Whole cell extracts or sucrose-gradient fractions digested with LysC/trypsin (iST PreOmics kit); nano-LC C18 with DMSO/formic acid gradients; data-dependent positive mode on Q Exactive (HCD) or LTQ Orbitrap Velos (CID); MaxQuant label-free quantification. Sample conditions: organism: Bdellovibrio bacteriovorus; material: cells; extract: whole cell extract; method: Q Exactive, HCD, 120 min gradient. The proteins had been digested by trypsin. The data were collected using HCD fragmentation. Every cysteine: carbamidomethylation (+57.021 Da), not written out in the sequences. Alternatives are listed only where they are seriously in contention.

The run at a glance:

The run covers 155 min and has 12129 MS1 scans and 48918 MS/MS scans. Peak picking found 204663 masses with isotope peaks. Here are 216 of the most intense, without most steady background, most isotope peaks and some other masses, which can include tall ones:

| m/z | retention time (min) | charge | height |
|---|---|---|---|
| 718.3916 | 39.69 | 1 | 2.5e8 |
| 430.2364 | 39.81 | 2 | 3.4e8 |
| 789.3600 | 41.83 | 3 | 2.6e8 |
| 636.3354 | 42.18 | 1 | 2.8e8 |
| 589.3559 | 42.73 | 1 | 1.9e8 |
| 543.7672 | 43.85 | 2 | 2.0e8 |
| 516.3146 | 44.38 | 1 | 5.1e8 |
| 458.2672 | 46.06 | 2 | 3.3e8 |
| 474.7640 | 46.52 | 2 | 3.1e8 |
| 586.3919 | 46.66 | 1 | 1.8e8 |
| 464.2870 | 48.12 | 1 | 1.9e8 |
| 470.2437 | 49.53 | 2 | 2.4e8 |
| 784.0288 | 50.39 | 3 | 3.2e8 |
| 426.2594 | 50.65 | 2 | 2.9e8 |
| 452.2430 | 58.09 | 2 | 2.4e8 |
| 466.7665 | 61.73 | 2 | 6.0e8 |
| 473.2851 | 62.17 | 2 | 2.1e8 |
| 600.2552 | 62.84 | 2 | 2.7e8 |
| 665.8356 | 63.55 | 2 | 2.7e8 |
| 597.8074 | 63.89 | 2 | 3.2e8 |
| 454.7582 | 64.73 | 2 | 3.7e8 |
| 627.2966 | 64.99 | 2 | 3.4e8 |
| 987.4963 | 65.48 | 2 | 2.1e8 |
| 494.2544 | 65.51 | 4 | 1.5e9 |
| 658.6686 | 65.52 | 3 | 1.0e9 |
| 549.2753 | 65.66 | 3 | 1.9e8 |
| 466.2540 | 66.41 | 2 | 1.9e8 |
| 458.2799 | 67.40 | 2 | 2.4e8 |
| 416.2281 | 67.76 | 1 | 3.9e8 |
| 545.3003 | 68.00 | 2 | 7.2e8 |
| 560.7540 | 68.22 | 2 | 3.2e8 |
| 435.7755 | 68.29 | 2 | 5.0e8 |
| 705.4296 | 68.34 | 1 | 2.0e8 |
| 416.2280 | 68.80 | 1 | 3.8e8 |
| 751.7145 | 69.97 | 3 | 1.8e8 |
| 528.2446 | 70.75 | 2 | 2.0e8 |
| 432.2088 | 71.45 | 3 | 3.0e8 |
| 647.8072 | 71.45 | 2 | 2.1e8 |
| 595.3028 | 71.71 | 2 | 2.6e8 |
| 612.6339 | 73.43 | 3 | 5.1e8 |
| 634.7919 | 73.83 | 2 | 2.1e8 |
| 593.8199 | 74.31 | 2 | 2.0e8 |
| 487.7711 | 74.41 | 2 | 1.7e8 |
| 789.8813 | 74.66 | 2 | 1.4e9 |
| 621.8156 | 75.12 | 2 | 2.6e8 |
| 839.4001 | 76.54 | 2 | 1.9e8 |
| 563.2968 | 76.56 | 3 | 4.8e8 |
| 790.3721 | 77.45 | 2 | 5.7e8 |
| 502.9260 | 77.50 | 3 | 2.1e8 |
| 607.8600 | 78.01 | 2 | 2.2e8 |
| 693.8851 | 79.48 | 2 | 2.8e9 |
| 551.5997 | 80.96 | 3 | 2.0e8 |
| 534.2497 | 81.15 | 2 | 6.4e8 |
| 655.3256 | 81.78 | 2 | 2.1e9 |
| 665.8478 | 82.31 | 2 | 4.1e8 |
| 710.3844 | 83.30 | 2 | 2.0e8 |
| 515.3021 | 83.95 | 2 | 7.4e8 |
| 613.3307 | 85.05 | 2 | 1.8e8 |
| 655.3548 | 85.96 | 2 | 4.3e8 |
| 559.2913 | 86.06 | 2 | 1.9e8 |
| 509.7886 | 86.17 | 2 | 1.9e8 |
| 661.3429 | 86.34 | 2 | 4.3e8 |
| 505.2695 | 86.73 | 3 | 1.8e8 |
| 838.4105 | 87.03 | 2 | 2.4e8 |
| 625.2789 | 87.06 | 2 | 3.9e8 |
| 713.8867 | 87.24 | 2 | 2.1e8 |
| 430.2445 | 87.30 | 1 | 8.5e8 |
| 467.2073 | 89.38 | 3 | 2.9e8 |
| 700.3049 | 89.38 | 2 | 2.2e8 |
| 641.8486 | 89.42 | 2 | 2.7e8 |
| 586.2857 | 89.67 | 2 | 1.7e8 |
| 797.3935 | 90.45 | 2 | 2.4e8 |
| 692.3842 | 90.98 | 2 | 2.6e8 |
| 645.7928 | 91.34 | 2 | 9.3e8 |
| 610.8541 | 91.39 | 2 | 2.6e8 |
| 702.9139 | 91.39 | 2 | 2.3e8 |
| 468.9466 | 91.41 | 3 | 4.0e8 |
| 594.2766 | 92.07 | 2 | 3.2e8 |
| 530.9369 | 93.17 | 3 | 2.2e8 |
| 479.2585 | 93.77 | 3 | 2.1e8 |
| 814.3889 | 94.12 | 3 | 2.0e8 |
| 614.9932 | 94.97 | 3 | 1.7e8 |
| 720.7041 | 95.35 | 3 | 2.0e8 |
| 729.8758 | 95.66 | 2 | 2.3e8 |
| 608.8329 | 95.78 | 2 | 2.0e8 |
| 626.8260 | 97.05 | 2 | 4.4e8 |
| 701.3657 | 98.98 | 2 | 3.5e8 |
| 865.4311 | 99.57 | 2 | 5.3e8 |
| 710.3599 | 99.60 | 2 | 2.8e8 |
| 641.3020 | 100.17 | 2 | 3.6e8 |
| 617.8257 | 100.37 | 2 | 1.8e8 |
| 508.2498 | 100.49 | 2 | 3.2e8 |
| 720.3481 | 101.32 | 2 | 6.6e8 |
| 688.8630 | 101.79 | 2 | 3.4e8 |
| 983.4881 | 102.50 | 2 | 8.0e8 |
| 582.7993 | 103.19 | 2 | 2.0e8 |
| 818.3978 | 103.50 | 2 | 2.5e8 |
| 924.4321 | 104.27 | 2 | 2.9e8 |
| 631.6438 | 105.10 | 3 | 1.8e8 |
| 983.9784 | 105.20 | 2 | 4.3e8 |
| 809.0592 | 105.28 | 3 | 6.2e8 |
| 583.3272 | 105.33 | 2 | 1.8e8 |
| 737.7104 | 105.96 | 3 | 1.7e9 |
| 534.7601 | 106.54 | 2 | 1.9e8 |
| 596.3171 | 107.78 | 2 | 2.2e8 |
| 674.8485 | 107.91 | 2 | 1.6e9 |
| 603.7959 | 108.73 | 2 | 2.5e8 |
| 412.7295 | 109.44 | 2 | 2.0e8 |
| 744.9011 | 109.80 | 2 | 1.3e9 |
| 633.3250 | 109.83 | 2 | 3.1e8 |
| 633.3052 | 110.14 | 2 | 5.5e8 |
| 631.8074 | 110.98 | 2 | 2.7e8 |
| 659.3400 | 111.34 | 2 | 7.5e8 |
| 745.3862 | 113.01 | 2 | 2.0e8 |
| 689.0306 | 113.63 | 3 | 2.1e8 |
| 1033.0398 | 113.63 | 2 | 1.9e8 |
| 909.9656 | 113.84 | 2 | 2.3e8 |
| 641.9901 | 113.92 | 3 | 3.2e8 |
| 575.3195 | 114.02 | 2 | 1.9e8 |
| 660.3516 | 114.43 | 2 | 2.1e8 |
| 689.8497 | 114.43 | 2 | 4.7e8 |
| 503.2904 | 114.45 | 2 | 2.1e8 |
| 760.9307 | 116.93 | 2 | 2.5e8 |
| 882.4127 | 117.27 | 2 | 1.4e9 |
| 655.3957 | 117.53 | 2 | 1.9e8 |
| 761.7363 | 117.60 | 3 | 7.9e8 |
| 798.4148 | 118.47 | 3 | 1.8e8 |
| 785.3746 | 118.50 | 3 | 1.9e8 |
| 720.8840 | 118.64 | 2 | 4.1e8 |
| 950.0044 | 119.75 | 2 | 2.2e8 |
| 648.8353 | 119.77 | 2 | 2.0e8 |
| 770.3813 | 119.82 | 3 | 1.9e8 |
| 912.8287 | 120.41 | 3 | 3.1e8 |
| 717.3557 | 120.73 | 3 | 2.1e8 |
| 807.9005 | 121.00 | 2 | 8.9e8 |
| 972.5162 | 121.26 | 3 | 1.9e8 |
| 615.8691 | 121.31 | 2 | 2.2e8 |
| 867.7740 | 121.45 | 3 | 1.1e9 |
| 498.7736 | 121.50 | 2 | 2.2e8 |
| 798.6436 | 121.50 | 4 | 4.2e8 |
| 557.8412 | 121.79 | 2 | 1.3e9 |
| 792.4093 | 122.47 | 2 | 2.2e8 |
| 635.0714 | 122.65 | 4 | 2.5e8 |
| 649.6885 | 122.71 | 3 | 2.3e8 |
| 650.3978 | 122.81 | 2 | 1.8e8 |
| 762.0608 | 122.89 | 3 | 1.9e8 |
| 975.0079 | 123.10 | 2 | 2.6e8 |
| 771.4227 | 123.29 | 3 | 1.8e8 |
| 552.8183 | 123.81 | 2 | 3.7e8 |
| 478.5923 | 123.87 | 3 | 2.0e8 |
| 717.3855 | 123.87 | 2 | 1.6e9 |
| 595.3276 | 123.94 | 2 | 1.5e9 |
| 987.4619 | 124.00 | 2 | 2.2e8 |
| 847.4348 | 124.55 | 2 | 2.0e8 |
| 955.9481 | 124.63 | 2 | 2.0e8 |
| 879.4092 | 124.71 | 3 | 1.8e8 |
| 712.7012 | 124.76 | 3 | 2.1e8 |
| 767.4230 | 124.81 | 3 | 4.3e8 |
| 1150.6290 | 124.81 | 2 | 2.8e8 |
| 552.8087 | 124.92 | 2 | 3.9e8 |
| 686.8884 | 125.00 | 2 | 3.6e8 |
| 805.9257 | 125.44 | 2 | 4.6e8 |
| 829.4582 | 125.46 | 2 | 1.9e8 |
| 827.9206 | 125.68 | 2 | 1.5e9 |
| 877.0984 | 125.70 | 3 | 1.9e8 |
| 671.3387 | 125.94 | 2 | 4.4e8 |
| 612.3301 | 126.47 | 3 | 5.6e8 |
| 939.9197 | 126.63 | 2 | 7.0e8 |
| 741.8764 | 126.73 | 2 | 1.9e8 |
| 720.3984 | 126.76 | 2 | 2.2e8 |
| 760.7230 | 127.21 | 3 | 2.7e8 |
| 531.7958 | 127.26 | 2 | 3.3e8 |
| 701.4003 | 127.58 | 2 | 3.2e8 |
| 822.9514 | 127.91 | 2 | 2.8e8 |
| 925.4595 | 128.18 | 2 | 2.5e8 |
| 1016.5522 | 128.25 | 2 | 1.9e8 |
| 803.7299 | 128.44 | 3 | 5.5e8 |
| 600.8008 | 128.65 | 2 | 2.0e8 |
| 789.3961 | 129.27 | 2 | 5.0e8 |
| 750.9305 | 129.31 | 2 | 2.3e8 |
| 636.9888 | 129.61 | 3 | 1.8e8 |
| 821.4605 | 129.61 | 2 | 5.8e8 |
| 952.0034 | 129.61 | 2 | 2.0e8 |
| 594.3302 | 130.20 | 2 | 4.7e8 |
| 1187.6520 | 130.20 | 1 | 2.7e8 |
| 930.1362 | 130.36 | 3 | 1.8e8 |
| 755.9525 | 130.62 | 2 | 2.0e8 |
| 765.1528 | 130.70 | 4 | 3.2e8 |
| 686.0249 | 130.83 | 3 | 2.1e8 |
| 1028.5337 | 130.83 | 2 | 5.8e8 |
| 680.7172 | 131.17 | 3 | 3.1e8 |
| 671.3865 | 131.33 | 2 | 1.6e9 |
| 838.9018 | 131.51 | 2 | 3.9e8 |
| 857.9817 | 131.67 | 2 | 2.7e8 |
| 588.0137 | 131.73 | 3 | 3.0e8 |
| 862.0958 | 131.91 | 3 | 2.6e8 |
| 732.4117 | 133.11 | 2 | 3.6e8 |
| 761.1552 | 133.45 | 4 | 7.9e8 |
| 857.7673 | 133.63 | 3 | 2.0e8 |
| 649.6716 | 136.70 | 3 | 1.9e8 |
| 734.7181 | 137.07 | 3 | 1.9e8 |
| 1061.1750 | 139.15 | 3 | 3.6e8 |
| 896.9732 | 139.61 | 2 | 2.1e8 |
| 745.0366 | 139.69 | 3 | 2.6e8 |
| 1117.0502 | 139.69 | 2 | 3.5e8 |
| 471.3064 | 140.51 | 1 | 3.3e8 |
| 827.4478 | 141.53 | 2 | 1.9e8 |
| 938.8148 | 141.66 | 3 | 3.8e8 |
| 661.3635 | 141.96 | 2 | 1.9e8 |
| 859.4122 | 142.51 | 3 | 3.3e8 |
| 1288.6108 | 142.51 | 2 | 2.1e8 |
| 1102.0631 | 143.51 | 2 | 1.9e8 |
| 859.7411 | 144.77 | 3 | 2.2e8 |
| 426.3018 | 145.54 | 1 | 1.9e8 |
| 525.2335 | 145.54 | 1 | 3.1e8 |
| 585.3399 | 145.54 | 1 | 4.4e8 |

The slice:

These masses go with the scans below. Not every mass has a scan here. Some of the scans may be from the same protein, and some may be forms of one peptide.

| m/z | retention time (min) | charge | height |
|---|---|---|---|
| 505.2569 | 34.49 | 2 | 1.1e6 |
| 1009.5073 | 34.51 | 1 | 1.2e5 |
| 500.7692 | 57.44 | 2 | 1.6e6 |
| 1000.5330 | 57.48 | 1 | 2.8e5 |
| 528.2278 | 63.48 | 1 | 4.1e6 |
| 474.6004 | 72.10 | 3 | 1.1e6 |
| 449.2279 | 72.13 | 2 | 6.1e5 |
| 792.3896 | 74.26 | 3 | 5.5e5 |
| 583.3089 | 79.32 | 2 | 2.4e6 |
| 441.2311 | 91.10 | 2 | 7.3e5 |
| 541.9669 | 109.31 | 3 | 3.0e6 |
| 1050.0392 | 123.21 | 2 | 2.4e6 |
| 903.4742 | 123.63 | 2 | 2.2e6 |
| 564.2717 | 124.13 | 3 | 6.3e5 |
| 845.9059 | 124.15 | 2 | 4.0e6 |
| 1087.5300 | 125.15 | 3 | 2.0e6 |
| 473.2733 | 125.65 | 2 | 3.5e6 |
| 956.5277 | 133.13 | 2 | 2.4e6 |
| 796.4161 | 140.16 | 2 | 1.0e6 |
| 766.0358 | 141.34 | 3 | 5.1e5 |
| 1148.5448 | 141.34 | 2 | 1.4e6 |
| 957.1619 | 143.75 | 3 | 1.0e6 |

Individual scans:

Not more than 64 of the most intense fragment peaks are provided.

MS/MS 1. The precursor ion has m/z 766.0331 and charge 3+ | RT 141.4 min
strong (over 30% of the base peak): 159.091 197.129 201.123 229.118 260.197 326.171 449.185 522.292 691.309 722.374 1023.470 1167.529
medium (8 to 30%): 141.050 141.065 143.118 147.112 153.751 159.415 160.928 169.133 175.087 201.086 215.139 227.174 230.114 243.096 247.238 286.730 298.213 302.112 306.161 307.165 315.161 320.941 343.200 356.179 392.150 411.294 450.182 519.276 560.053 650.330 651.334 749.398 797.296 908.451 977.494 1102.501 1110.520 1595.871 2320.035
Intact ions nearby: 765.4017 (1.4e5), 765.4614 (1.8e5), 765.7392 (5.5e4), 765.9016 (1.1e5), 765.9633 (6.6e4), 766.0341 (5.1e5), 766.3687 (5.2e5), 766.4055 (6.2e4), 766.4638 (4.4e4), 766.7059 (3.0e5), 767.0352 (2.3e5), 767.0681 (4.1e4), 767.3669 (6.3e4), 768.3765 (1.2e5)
Interpreted peaks:
  147.112 y1
  159.091 immonium W
  169.133 int(PV-CO)
  197.129 int(PV)
  201.086 int(AE)
  201.123 int(DI-CO)
  229.118 int(DI)
  260.197 y2
  302.112 int(WD)
  306.161 a2
  326.171 y5(2+)
  449.185 b3
  522.292 y4
  651.334 y5
  691.309 b5
  722.374 y6
  908.451 y7
  1023.470 y8
  1110.520 y9
  1167.529 y10
First choice: FWDIEPVEIGSDWAEFDIK - very strong

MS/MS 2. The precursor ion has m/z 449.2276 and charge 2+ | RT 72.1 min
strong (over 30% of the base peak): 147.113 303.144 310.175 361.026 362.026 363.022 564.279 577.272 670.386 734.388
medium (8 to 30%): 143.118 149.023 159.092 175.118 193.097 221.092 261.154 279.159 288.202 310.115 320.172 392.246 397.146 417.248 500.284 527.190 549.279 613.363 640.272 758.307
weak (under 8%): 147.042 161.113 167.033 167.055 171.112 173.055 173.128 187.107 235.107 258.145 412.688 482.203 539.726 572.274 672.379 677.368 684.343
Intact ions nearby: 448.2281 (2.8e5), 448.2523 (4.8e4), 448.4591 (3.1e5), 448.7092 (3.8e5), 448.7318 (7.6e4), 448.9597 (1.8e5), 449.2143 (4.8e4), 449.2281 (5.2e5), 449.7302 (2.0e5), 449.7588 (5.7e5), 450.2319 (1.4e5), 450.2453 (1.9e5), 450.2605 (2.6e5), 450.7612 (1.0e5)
Interpreted peaks:
  175.118 y1
  193.097 a2
  221.092 b2
  288.202 y2
  417.248 y3
  500.284 y4-CH4SO
  564.279 y4
  613.363 y5-CH4SO
  670.386 y6-CH4SO
  677.368 y5
  734.388 y6
First choice: YGLM(+15.99)ELR - very strong

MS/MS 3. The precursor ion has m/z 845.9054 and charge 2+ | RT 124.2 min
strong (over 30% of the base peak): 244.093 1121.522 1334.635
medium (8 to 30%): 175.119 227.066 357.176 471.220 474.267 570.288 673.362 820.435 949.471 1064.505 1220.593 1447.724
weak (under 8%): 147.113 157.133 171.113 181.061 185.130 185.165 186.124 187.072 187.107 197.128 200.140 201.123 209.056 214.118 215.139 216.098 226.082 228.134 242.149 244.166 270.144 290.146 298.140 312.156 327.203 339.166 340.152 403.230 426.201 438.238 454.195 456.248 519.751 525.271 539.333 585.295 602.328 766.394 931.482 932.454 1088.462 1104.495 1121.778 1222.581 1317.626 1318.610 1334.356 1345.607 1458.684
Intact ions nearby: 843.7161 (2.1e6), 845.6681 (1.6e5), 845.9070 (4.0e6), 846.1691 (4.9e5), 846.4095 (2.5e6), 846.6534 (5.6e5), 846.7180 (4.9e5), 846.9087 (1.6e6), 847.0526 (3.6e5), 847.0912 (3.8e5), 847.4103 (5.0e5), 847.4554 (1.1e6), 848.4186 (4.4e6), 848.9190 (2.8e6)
Interpreted peaks:
  157.133 int(AI-CO)
  175.119 y1
  185.130 int(AI)
  186.124 int(NV-CO)
  200.140 int(IN-CO)
  214.118 int(NV)
  216.098 a2
  226.082 b2-H2O
  227.066 b2-NH3
  228.134 int(IN)
  242.149 int(QI)
  244.093 b2
  290.146 y2
  327.203 int(INV)
  339.166 b3-H2O
  340.152 b3-NH3
  357.176 b3
  403.230 y3
  454.195 b4-NH3
  471.220 b4
  474.267 y4
  570.288 b5
  585.295 y5-NH3
  602.328 y5
  673.362 y6
  820.435 y7
  932.454 y8-NH3
  949.471 y8
  1064.505 y9
  1104.495 y10-NH3
  1121.522 y10
  1220.593 y11
  1334.635 y12
  1447.724 y13
First choice: DQINVGDEFAQAIDR - very strong

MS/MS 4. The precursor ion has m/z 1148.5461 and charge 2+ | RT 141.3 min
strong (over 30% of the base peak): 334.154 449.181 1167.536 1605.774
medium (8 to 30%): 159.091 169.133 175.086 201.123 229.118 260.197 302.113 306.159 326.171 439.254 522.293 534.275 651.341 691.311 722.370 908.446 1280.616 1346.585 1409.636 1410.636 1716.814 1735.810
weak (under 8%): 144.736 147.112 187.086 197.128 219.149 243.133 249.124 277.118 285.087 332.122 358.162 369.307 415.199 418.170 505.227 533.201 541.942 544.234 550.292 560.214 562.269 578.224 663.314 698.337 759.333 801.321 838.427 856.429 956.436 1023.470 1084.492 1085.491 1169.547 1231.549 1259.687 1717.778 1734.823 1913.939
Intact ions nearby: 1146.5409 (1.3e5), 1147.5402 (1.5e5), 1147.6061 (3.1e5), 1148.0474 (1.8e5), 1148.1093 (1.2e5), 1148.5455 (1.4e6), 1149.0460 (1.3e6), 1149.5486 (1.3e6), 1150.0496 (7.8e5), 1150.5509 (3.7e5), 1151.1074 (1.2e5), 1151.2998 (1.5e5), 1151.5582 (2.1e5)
The same neutral mass as scan 1, at another charge and at about the same time. Recurring here: that scan's y1, y2, y4, y5, y6, y7, y8 and y10.
Interpreted peaks:
  147.112 y1
  159.091 immonium W
  169.133 int(PV-CO)
  197.128 int(PV)
  201.123 int(DI-CO)
  229.118 int(DI)
  243.133 int(IE)
  249.124 int(EF-CO)
  260.197 y2
  277.118 int(EF)
  302.113 int(WD)
  306.159 a2
  326.171 int(EPV)
  334.154 b2
  358.162 int(DIE)
  415.199 int(WDI)
  439.254 int(IEPV)
  449.181 b3
  505.227 int(EFDI)
  522.293 y4
  534.275 a4
  562.269 b4
  651.341 y5
  663.314 a5
  691.311 b5
  722.370 y6
  908.446 y7
  1023.470 y8
  1167.536 y10
  1280.616 y11
  1409.636 y12
  1410.636 y12 13C
  1605.774 y14
  1716.814 y15-H2O
  1717.778 y15-NH3
  1734.823 y15
First choice: FWDIEPVEIGSDWAEFDIK - very strong

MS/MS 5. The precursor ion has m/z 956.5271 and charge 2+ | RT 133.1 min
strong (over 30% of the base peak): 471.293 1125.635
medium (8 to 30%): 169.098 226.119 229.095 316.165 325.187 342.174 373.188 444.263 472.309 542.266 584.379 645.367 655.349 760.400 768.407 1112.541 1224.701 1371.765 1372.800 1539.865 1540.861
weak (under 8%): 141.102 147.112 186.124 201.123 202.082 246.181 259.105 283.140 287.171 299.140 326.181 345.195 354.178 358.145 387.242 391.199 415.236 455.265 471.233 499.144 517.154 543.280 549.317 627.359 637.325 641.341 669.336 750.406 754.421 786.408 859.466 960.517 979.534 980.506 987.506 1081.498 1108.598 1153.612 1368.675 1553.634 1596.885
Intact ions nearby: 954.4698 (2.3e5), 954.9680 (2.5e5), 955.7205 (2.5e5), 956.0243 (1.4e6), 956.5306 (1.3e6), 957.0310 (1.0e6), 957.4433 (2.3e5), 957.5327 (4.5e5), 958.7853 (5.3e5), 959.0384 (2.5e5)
Interpreted peaks:
  141.102 int(PA-CO)
  147.112 y1
  169.098 int(PA)
  201.123 int(SL)
  202.082 b3
  226.119 int(PQ)
  246.181 y2
  316.165 int(PAF)
  325.187 int(PQV)
  354.178 b5-H2O
  358.145 int(PME)
  373.188 int(GPAF)
  415.236 int(PAFV)
  471.293 y4
  542.266 int(PMELA)
  584.379 y5
  655.349 int(PMELAL)
  669.336 b8-H2O
  768.407 b9-H2O
  786.408 b9
  1108.598 y10-NH3
  1125.635 y10
  1224.701 y11
  1371.765 y12
  1539.865 y14
  1540.861 y14 13C
  1596.885 y15
First choice: GGSLGPAFVPMELALPQVK isolated at M+1 - very strong

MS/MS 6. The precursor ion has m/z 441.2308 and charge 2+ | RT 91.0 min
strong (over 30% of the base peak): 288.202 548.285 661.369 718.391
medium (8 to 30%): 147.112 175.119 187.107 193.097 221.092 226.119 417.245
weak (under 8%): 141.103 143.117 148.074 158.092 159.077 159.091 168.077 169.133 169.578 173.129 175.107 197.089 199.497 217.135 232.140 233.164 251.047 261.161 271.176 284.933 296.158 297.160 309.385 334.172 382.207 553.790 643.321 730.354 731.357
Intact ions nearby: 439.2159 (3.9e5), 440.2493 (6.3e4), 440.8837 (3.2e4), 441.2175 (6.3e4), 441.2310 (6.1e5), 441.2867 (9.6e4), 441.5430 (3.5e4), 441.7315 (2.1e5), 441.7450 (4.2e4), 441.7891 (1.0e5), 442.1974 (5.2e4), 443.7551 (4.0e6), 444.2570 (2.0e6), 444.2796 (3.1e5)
Relative to scan 2, the neutral mass is about 15.99 Da lighter. Recurring here: that scan's b2, y1, y2 and y3. Moved by the same mass: scan 2's y4 to 548.285, y5 to 661.369, y6 to 718.391.
Interpreted peaks:
  158.092 y1-NH3
  175.119 y1
  193.097 a2
  221.092 b2
  271.176 y2-NH3
  288.202 y2
  334.172 b3
  417.245 y3
  548.285 y4
  661.369 y5
  718.391 y6
First choice: YGLMELR - very strong

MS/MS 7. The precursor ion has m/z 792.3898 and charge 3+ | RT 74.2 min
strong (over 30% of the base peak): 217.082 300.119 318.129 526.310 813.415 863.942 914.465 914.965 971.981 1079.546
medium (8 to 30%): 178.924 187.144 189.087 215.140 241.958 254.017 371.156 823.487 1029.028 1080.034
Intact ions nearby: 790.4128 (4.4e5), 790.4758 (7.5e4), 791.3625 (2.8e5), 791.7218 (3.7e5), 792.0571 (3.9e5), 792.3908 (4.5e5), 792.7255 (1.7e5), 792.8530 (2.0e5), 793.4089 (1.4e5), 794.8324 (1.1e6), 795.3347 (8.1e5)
Interpreted peaks:
  187.144 int(TL-CO)
  189.087 a2
  215.140 int(TL)
  217.082 b2
  300.119 b3-H2O
  318.129 b3
  526.310 y4
  813.415 y14(2+)
  863.942 y15(2+)
  914.465 y16(2+)
  914.965 y16(2+) 13C
  971.981 y17(2+)
First choice: TDTLDTTGETLETRPTDHLTR isolated at M+2 - strong

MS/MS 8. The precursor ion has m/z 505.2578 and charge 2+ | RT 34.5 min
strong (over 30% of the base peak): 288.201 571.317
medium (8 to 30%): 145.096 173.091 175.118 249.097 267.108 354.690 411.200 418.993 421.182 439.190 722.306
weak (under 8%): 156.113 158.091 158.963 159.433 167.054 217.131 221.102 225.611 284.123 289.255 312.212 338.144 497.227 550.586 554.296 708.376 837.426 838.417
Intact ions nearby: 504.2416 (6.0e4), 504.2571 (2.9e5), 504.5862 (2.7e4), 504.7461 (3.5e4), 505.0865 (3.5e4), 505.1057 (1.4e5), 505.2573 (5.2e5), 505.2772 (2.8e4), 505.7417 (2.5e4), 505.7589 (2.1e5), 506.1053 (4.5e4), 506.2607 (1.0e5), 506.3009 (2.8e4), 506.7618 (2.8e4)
Interpreted peaks:
  145.096 a2
  158.091 y1-NH3
  173.091 b2
  175.118 y1
  249.097 int(EH-H2O)
  267.108 int(EH)
  284.123 b3-H2O
  288.201 y2
  338.144 int(AEH)
  354.690 y6(2+)
  421.182 b4-H2O
  439.190 b4
  554.296 y5-NH3
  571.317 y5
  708.376 y6
  722.306 b7
First choice: TAEHPADIR - very strong

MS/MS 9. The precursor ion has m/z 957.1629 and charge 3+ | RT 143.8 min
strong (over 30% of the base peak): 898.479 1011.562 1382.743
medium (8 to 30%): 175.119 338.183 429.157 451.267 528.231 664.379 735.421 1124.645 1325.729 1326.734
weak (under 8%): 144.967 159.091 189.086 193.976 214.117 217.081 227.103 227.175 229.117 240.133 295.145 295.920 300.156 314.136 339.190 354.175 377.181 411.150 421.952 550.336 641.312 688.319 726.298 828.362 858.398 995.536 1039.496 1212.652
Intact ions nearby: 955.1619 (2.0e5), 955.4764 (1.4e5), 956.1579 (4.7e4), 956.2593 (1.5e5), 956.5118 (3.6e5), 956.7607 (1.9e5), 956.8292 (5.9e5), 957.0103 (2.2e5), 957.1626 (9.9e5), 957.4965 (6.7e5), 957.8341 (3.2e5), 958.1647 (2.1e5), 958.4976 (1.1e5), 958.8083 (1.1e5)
Interpreted peaks:
  175.119 y1
  189.086 a2
  214.117 int(NV)
  217.081 b2
  227.103 int(PE)
  227.175 int(LI)
  314.136 b3
  338.183 y2
  451.267 y3
  528.231 int(PESDV)
  550.336 y4
  641.312 int(PESDVL)
  664.379 y5
  726.298 b7-H2O
  735.421 y6
  898.479 y7
  1011.562 y8
  1039.496 b10-H2O
  1124.645 y9
  1325.729 y12
  1326.734 y12 13C
  1382.743 y13
First choice: DTPESDVLSLTASGLGGGSLIYANVLYR isolated at M+1 - strong

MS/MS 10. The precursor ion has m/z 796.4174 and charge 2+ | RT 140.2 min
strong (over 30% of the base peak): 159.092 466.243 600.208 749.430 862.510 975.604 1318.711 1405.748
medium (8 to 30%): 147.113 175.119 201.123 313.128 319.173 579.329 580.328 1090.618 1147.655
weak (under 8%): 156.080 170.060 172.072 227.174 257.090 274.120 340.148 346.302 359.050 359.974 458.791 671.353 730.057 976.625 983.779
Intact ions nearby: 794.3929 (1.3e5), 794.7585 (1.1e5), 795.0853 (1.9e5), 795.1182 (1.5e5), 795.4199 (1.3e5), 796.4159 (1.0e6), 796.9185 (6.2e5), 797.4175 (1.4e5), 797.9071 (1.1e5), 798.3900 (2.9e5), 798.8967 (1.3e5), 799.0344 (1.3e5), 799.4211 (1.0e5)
Interpreted peaks:
  159.092 immonium W
  172.072 int(GN)
  175.119 y1
  274.120 b2
  313.128 b3-H2O
  319.173 y3
  466.243 y4
  579.329 y5
  600.208 b6-NH3
  749.430 y7
  862.510 y8
  975.604 y9
  1090.618 y10
  1147.655 y11
  1318.711 y13
  1405.748 y14
First choice: WSGNGDLLGLIFGSR - very strong

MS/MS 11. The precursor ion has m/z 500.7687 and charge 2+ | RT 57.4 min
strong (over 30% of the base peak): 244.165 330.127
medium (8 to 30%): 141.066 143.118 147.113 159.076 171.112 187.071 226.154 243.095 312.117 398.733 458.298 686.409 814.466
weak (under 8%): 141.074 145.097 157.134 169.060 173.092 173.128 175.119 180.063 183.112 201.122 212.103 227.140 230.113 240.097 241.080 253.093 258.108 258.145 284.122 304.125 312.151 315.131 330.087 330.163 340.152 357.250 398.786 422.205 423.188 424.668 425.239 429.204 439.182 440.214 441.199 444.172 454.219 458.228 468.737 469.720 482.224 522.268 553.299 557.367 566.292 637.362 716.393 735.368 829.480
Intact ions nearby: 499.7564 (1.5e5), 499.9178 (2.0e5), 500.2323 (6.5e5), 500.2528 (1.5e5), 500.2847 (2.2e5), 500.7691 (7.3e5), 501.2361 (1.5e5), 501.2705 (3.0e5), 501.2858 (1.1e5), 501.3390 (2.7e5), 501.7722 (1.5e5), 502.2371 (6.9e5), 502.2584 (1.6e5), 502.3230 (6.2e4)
Interpreted peaks:
  147.113 y1
  159.076 a2
  169.060 b2-H2O
  187.071 b2
  226.154 y2-H2O
  227.140 y2-NH3
  244.165 y2
  315.131 b3
  330.163 int(EVT)
  357.250 y3
  398.733 y7-H2O(2+)
  444.172 b4
  458.298 y4
  557.367 y5
  686.409 y6
  814.466 y7
First choice: GEQEVTIPK - very strong

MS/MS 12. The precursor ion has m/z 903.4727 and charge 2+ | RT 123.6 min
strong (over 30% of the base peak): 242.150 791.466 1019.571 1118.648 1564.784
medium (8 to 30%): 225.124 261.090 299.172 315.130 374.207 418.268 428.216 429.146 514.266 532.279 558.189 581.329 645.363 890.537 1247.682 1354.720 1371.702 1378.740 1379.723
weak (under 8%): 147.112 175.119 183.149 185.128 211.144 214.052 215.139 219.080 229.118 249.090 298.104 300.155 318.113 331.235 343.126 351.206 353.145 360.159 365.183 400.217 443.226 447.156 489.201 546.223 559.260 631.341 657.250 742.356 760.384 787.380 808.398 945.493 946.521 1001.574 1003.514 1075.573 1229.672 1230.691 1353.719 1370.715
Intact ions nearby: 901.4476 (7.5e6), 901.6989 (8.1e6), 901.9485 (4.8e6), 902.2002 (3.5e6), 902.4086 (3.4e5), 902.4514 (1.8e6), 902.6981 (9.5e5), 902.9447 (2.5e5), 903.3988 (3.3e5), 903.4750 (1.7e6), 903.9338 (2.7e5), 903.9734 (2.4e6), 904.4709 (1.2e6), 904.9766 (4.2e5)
Interpreted peaks:
  147.112 y1
  183.149 int(PI-CO)
  185.128 int(AI)
  211.144 int(PI)
  225.124 b2-NH3
  229.118 int(EV)
  242.150 b2
  261.090 int(EM)
  299.172 b3
  315.130 int(QGE)
  318.113 int(GEM)
  331.235 y3
  360.159 int(MEV)
  374.207 int(PIY)
  400.217 a4
  418.268 y4
  428.216 b4
  447.156 int(GEME)
  489.201 int(EMEV)
  532.279 int(PIYSA)
  559.260 b5
  581.329 y5
  645.363 int(PIYSAI)
  787.380 b7
  791.466 y7
  890.537 y8
  1001.574 y9-H2O
  1019.571 y9
  1118.648 y10
  1229.672 y11-H2O
  1247.682 y11
  1378.740 y12
  1564.784 y14
First choice: LQGEMEVEVPIYSAIK - very strong

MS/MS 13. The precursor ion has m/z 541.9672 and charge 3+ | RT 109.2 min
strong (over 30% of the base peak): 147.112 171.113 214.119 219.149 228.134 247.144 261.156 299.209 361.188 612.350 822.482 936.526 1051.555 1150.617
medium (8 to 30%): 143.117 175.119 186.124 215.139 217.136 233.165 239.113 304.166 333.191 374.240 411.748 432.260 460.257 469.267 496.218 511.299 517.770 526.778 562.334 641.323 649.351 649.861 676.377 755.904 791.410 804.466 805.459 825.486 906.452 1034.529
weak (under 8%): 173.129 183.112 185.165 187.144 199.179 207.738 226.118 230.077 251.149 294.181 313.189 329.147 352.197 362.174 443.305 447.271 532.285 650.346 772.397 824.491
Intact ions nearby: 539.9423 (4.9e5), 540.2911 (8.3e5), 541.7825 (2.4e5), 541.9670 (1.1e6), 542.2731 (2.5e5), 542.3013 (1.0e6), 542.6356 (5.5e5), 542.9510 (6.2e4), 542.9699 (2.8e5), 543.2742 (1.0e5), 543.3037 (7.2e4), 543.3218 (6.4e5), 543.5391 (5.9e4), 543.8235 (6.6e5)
Interpreted peaks:
  143.117 a2
  147.112 y1
  171.113 b2
  187.144 int(LT-CO)
  214.119 int(GGV)
  215.139 int(LT)
  219.149 int(VF-CO)
  228.134 b3
  230.077 int(DN)
  239.113 int(TH)
  247.144 int(VF)
  251.149 int(HL)
  261.156 y2
  304.166 int(GVF)
  329.147 int(VDN)
  352.197 int(LTH)
  361.188 int(GGVF)
  362.174 int(FVD)
  374.240 y3
  411.748 y7(2+)
  460.257 y8-NH3(2+)
  511.299 y4
  517.770 y9-NH3(2+)
  562.334 int(PLTHL)
  612.350 y5
  649.351 y11(2+)
  676.377 int(PLTHLN)
  755.904 y14(2+)
  804.466 y7-H2O
  805.459 y7-NH3
  822.482 y7
  936.526 y8
  1034.529 y9-NH3
  1051.555 y9
  1150.617 y10
First choice: IGGVFVDNPLTHLNK - very strong

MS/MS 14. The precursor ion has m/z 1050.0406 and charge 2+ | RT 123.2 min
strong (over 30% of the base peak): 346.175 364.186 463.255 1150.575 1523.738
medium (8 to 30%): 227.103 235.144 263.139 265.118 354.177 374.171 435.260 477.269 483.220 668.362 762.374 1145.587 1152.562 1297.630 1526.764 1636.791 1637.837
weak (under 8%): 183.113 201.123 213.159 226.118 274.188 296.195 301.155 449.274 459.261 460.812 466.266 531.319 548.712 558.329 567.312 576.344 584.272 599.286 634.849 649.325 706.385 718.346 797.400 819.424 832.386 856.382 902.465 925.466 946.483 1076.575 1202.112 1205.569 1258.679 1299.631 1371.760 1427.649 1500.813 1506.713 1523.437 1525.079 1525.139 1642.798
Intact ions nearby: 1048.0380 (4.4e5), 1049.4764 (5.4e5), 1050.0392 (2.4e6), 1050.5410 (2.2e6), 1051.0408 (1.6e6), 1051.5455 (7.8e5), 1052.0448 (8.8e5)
Interpreted peaks:
  183.113 b2-H2O
  201.123 b2
  213.159 int(VI)
  226.118 int(PQ)
  227.103 int(PE)
  235.144 int(YV-CO)
  263.139 int(YV)
  265.118 int(TY)
  346.175 b3-H2O
  354.177 int(PQQ)
  364.186 b3
  374.171 int(PEF)
  435.260 a4
  463.255 b4
  466.266 y4
  477.269 int(TYVI)
  483.220 int(PQQE)
  558.329 b5-H2O
  567.312 y5
  576.344 b5
  584.272 int(PQQET)
  599.286 int(PEFPQ)
  649.325 y11(2+)
  668.362 y6
  762.374 y13(2+)
  797.400 y7
  925.466 y8
  1150.575 y10
  1297.630 y11
  1506.713 y13-NH3
  1523.738 y13
First choice: VTYVIPEFPQQETTFTAK - very strong

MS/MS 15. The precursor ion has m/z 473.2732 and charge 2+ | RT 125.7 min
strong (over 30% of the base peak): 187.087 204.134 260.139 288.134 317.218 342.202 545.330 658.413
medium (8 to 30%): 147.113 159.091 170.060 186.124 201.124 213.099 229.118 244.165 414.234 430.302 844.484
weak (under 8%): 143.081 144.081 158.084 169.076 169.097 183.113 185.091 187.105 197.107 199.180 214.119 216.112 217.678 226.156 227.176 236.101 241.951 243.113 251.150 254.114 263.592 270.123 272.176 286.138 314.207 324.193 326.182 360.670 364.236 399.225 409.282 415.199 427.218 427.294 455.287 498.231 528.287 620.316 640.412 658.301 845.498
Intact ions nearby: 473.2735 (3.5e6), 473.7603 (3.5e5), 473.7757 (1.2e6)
Interpreted peaks:
  147.113 y1
  159.091 immonium W
  186.124 y2-H2O
  187.105 y2-NH3
  199.180 int(LL-CO)
  201.124 int(ID-CO)
  204.134 y2
  227.176 int(LL)
  229.118 int(ID)
  260.139 a2
  270.123 b2-H2O
  288.134 b2
  317.218 y3
  342.202 int(IDL)
  399.225 int(DLLG)
  414.234 y7-NH3(2+)
  415.199 int(WID)
  430.302 y4
  455.287 int(IDLL)
  498.231 b4-H2O
  545.330 y5
  658.413 y6
  844.484 y7
First choice: TWIDLLGK - very strong

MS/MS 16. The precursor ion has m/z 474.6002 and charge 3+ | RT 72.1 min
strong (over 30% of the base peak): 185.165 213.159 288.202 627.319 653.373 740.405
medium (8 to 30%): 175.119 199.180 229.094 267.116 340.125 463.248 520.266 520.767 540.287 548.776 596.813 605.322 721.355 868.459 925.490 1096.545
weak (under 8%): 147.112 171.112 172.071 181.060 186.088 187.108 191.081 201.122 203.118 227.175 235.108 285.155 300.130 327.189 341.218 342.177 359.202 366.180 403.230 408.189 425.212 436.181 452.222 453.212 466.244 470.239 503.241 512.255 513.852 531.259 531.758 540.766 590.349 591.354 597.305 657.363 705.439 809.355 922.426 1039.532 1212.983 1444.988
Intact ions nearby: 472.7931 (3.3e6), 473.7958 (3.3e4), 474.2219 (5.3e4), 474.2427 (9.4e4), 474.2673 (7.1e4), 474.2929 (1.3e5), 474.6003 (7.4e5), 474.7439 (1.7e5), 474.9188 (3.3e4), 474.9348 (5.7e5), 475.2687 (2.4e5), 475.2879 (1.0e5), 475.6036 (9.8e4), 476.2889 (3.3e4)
Interpreted peaks:
  171.112 int(LG)
  172.071 int(GN)
  175.119 y1
  185.165 a2
  186.088 int(GQ)
  199.180 int(LL-CO)
  201.122 int(IS)
  213.159 b2
  227.175 int(LL)
  229.094 int(GNG)
  285.155 int(LGN)
  288.202 y2
  300.130 int(NGQ)
  340.125 int(SHD)
  342.177 int(LGNG)
  403.230 y3
  463.248 y8(2+)
  520.266 y9(2+)
  520.767 y9(2+) 13C
  540.287 y4
  548.776 y10(2+)
  605.322 y11(2+)
  627.319 y5
  740.405 y6
  868.459 y7
  925.490 y8
  1039.532 y9
  1096.545 y10
First choice: VLLGNGQISHDLR - very strong

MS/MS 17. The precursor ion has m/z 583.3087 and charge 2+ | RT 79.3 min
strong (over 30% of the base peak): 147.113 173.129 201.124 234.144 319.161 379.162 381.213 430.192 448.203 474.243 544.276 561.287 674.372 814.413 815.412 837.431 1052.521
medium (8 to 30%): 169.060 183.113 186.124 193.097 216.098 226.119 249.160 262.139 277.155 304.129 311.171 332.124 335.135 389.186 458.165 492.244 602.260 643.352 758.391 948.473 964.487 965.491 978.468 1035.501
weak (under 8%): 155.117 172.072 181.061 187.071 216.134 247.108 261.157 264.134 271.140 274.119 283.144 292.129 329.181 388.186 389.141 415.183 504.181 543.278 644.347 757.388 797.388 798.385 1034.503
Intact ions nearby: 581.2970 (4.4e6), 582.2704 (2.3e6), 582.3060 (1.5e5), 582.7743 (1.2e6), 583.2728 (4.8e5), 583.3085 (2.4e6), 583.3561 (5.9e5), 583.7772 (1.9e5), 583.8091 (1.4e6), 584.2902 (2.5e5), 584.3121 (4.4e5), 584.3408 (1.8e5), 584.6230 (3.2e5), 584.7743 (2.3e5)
Interpreted peaks:
  147.113 y1
  169.060 int(EG-H2O)
  173.129 a2
  183.113 b2-H2O
  187.071 int(EG)
  201.124 b2
  216.098 int(SQ)
  249.160 int(YI-CO)
  262.139 y2
  264.134 int(QY-CO)
  277.155 int(YI)
  292.129 int(QY)
  311.171 b3-H2O
  319.161 y3
  329.181 b3
  379.162 int(SQY)
  415.183 int(LEGD)
  430.192 y4-H2O
  448.203 y4
  492.244 b4
  543.278 y5-H2O
  561.287 y5
  674.372 y6
  837.431 y7
  948.473 y8-NH3
  965.491 y8
  1035.501 y9-NH3
  1052.521 y9
First choice: LSQYILEGDK - very strong

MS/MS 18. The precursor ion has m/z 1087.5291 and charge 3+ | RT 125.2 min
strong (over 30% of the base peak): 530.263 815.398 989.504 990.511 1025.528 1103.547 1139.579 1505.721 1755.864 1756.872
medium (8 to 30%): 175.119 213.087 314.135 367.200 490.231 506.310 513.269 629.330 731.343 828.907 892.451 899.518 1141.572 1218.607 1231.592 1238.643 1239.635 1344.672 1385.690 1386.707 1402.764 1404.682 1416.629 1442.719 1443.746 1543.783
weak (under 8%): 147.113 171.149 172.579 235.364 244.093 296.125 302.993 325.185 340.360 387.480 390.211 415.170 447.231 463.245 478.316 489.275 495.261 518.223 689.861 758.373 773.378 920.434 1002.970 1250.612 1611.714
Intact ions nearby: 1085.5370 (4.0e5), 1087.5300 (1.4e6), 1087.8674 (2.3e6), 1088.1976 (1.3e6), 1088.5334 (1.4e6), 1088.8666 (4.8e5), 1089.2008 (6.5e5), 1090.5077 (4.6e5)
Interpreted peaks:
  147.113 y1
  171.149 a2
  213.087 int(PD)
  296.125 int(TPD-H2O)
  314.135 int(TPD)
  325.185 int(NPL)
  367.200 y3
  478.316 a5
  506.310 b5
  513.269 y9(2+)
  518.223 int(PDTGF)
  530.263 y4
  629.330 y5
  758.373 y6
  815.398 y7
  920.434 y17-NH3(2+)
  990.511 b10
  1002.970 b20-H2O(2+)
  1025.528 y9
  1139.579 y10
  1218.607 b12
  1238.643 y11
  1239.635 y11 13C
  1385.690 y12
  1404.682 b14
  1442.719 y13
  1505.721 b15
  1543.783 y14
  1755.864 y16
  1756.872 y16 13C
First choice: VVAVHPLGGCPMGETPDTGFVNPLGEVYGYK - very strong

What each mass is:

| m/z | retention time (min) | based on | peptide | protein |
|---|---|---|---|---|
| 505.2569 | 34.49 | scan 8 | TAEHPADIR | choA |
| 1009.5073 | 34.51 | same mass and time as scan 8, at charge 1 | TAEHPADIR | choA |
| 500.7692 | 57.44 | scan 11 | GEQEVTIPK | truB |
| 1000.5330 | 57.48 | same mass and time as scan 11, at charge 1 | GEQEVTIPK | truB |
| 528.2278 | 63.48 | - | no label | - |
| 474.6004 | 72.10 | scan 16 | VLLGNGQISHDLR | truB |
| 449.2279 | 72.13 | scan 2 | YGLM(+15.99)ELR | choA |
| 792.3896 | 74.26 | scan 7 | TDTLDTTGETLETRPTDHLTR isolated at M+2 | truB |
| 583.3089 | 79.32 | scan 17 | LSQYILEGDK | truB |
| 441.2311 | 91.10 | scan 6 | YGLMELR | choA |
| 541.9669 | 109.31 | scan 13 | IGGVFVDNPLTHLNK | choA |
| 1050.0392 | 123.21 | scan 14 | VTYVIPEFPQQETTFTAK | choA |
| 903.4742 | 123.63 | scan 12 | LQGEMEVEVPIYSAIK | truB |
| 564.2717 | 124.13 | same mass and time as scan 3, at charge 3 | DQINVGDEFAQAIDR | choA |
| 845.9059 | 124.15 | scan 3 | DQINVGDEFAQAIDR | choA |
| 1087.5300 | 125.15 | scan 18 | VVAVHPLGGCPMGETPDTGFVNPLGEVYGYK | choA |
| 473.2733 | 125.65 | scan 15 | TWIDLLGK | truB |
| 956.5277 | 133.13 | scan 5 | GGSLGPAFVPMELALPQVK isolated at M+1 | truB |
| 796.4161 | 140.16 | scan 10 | WSGNGDLLGLIFGSR | choA |
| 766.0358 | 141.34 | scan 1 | FWDIEPVEIGSDWAEFDIK | truB |
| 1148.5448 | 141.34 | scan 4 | FWDIEPVEIGSDWAEFDIK | truB |
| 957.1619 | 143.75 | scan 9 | DTPESDVLSLTASGLGGGSLIYANVLYR isolated at M+1 | choA |

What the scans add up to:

- Scans 1, 4, 5, 7, 11, 12, 15, 16 and 17: 8 peptides of tRNA pseudouridine synthase B (truB, Q6MMS4). These scans cover residues 61-70, 82-102, 112-127, 139-147, 152-170, 179-186, 222-240 and 250-262 of its 308 residues.
- Scans 2, 3, 6, 8, 9, 10, 13, 14 and 18: 8 peptides of Cholesterol oxidase (choA, Q6MPV4). These scans cover residues 64-98, 228-236, 253-270, 305-319, 399-413 and 470-515 of its 562 residues.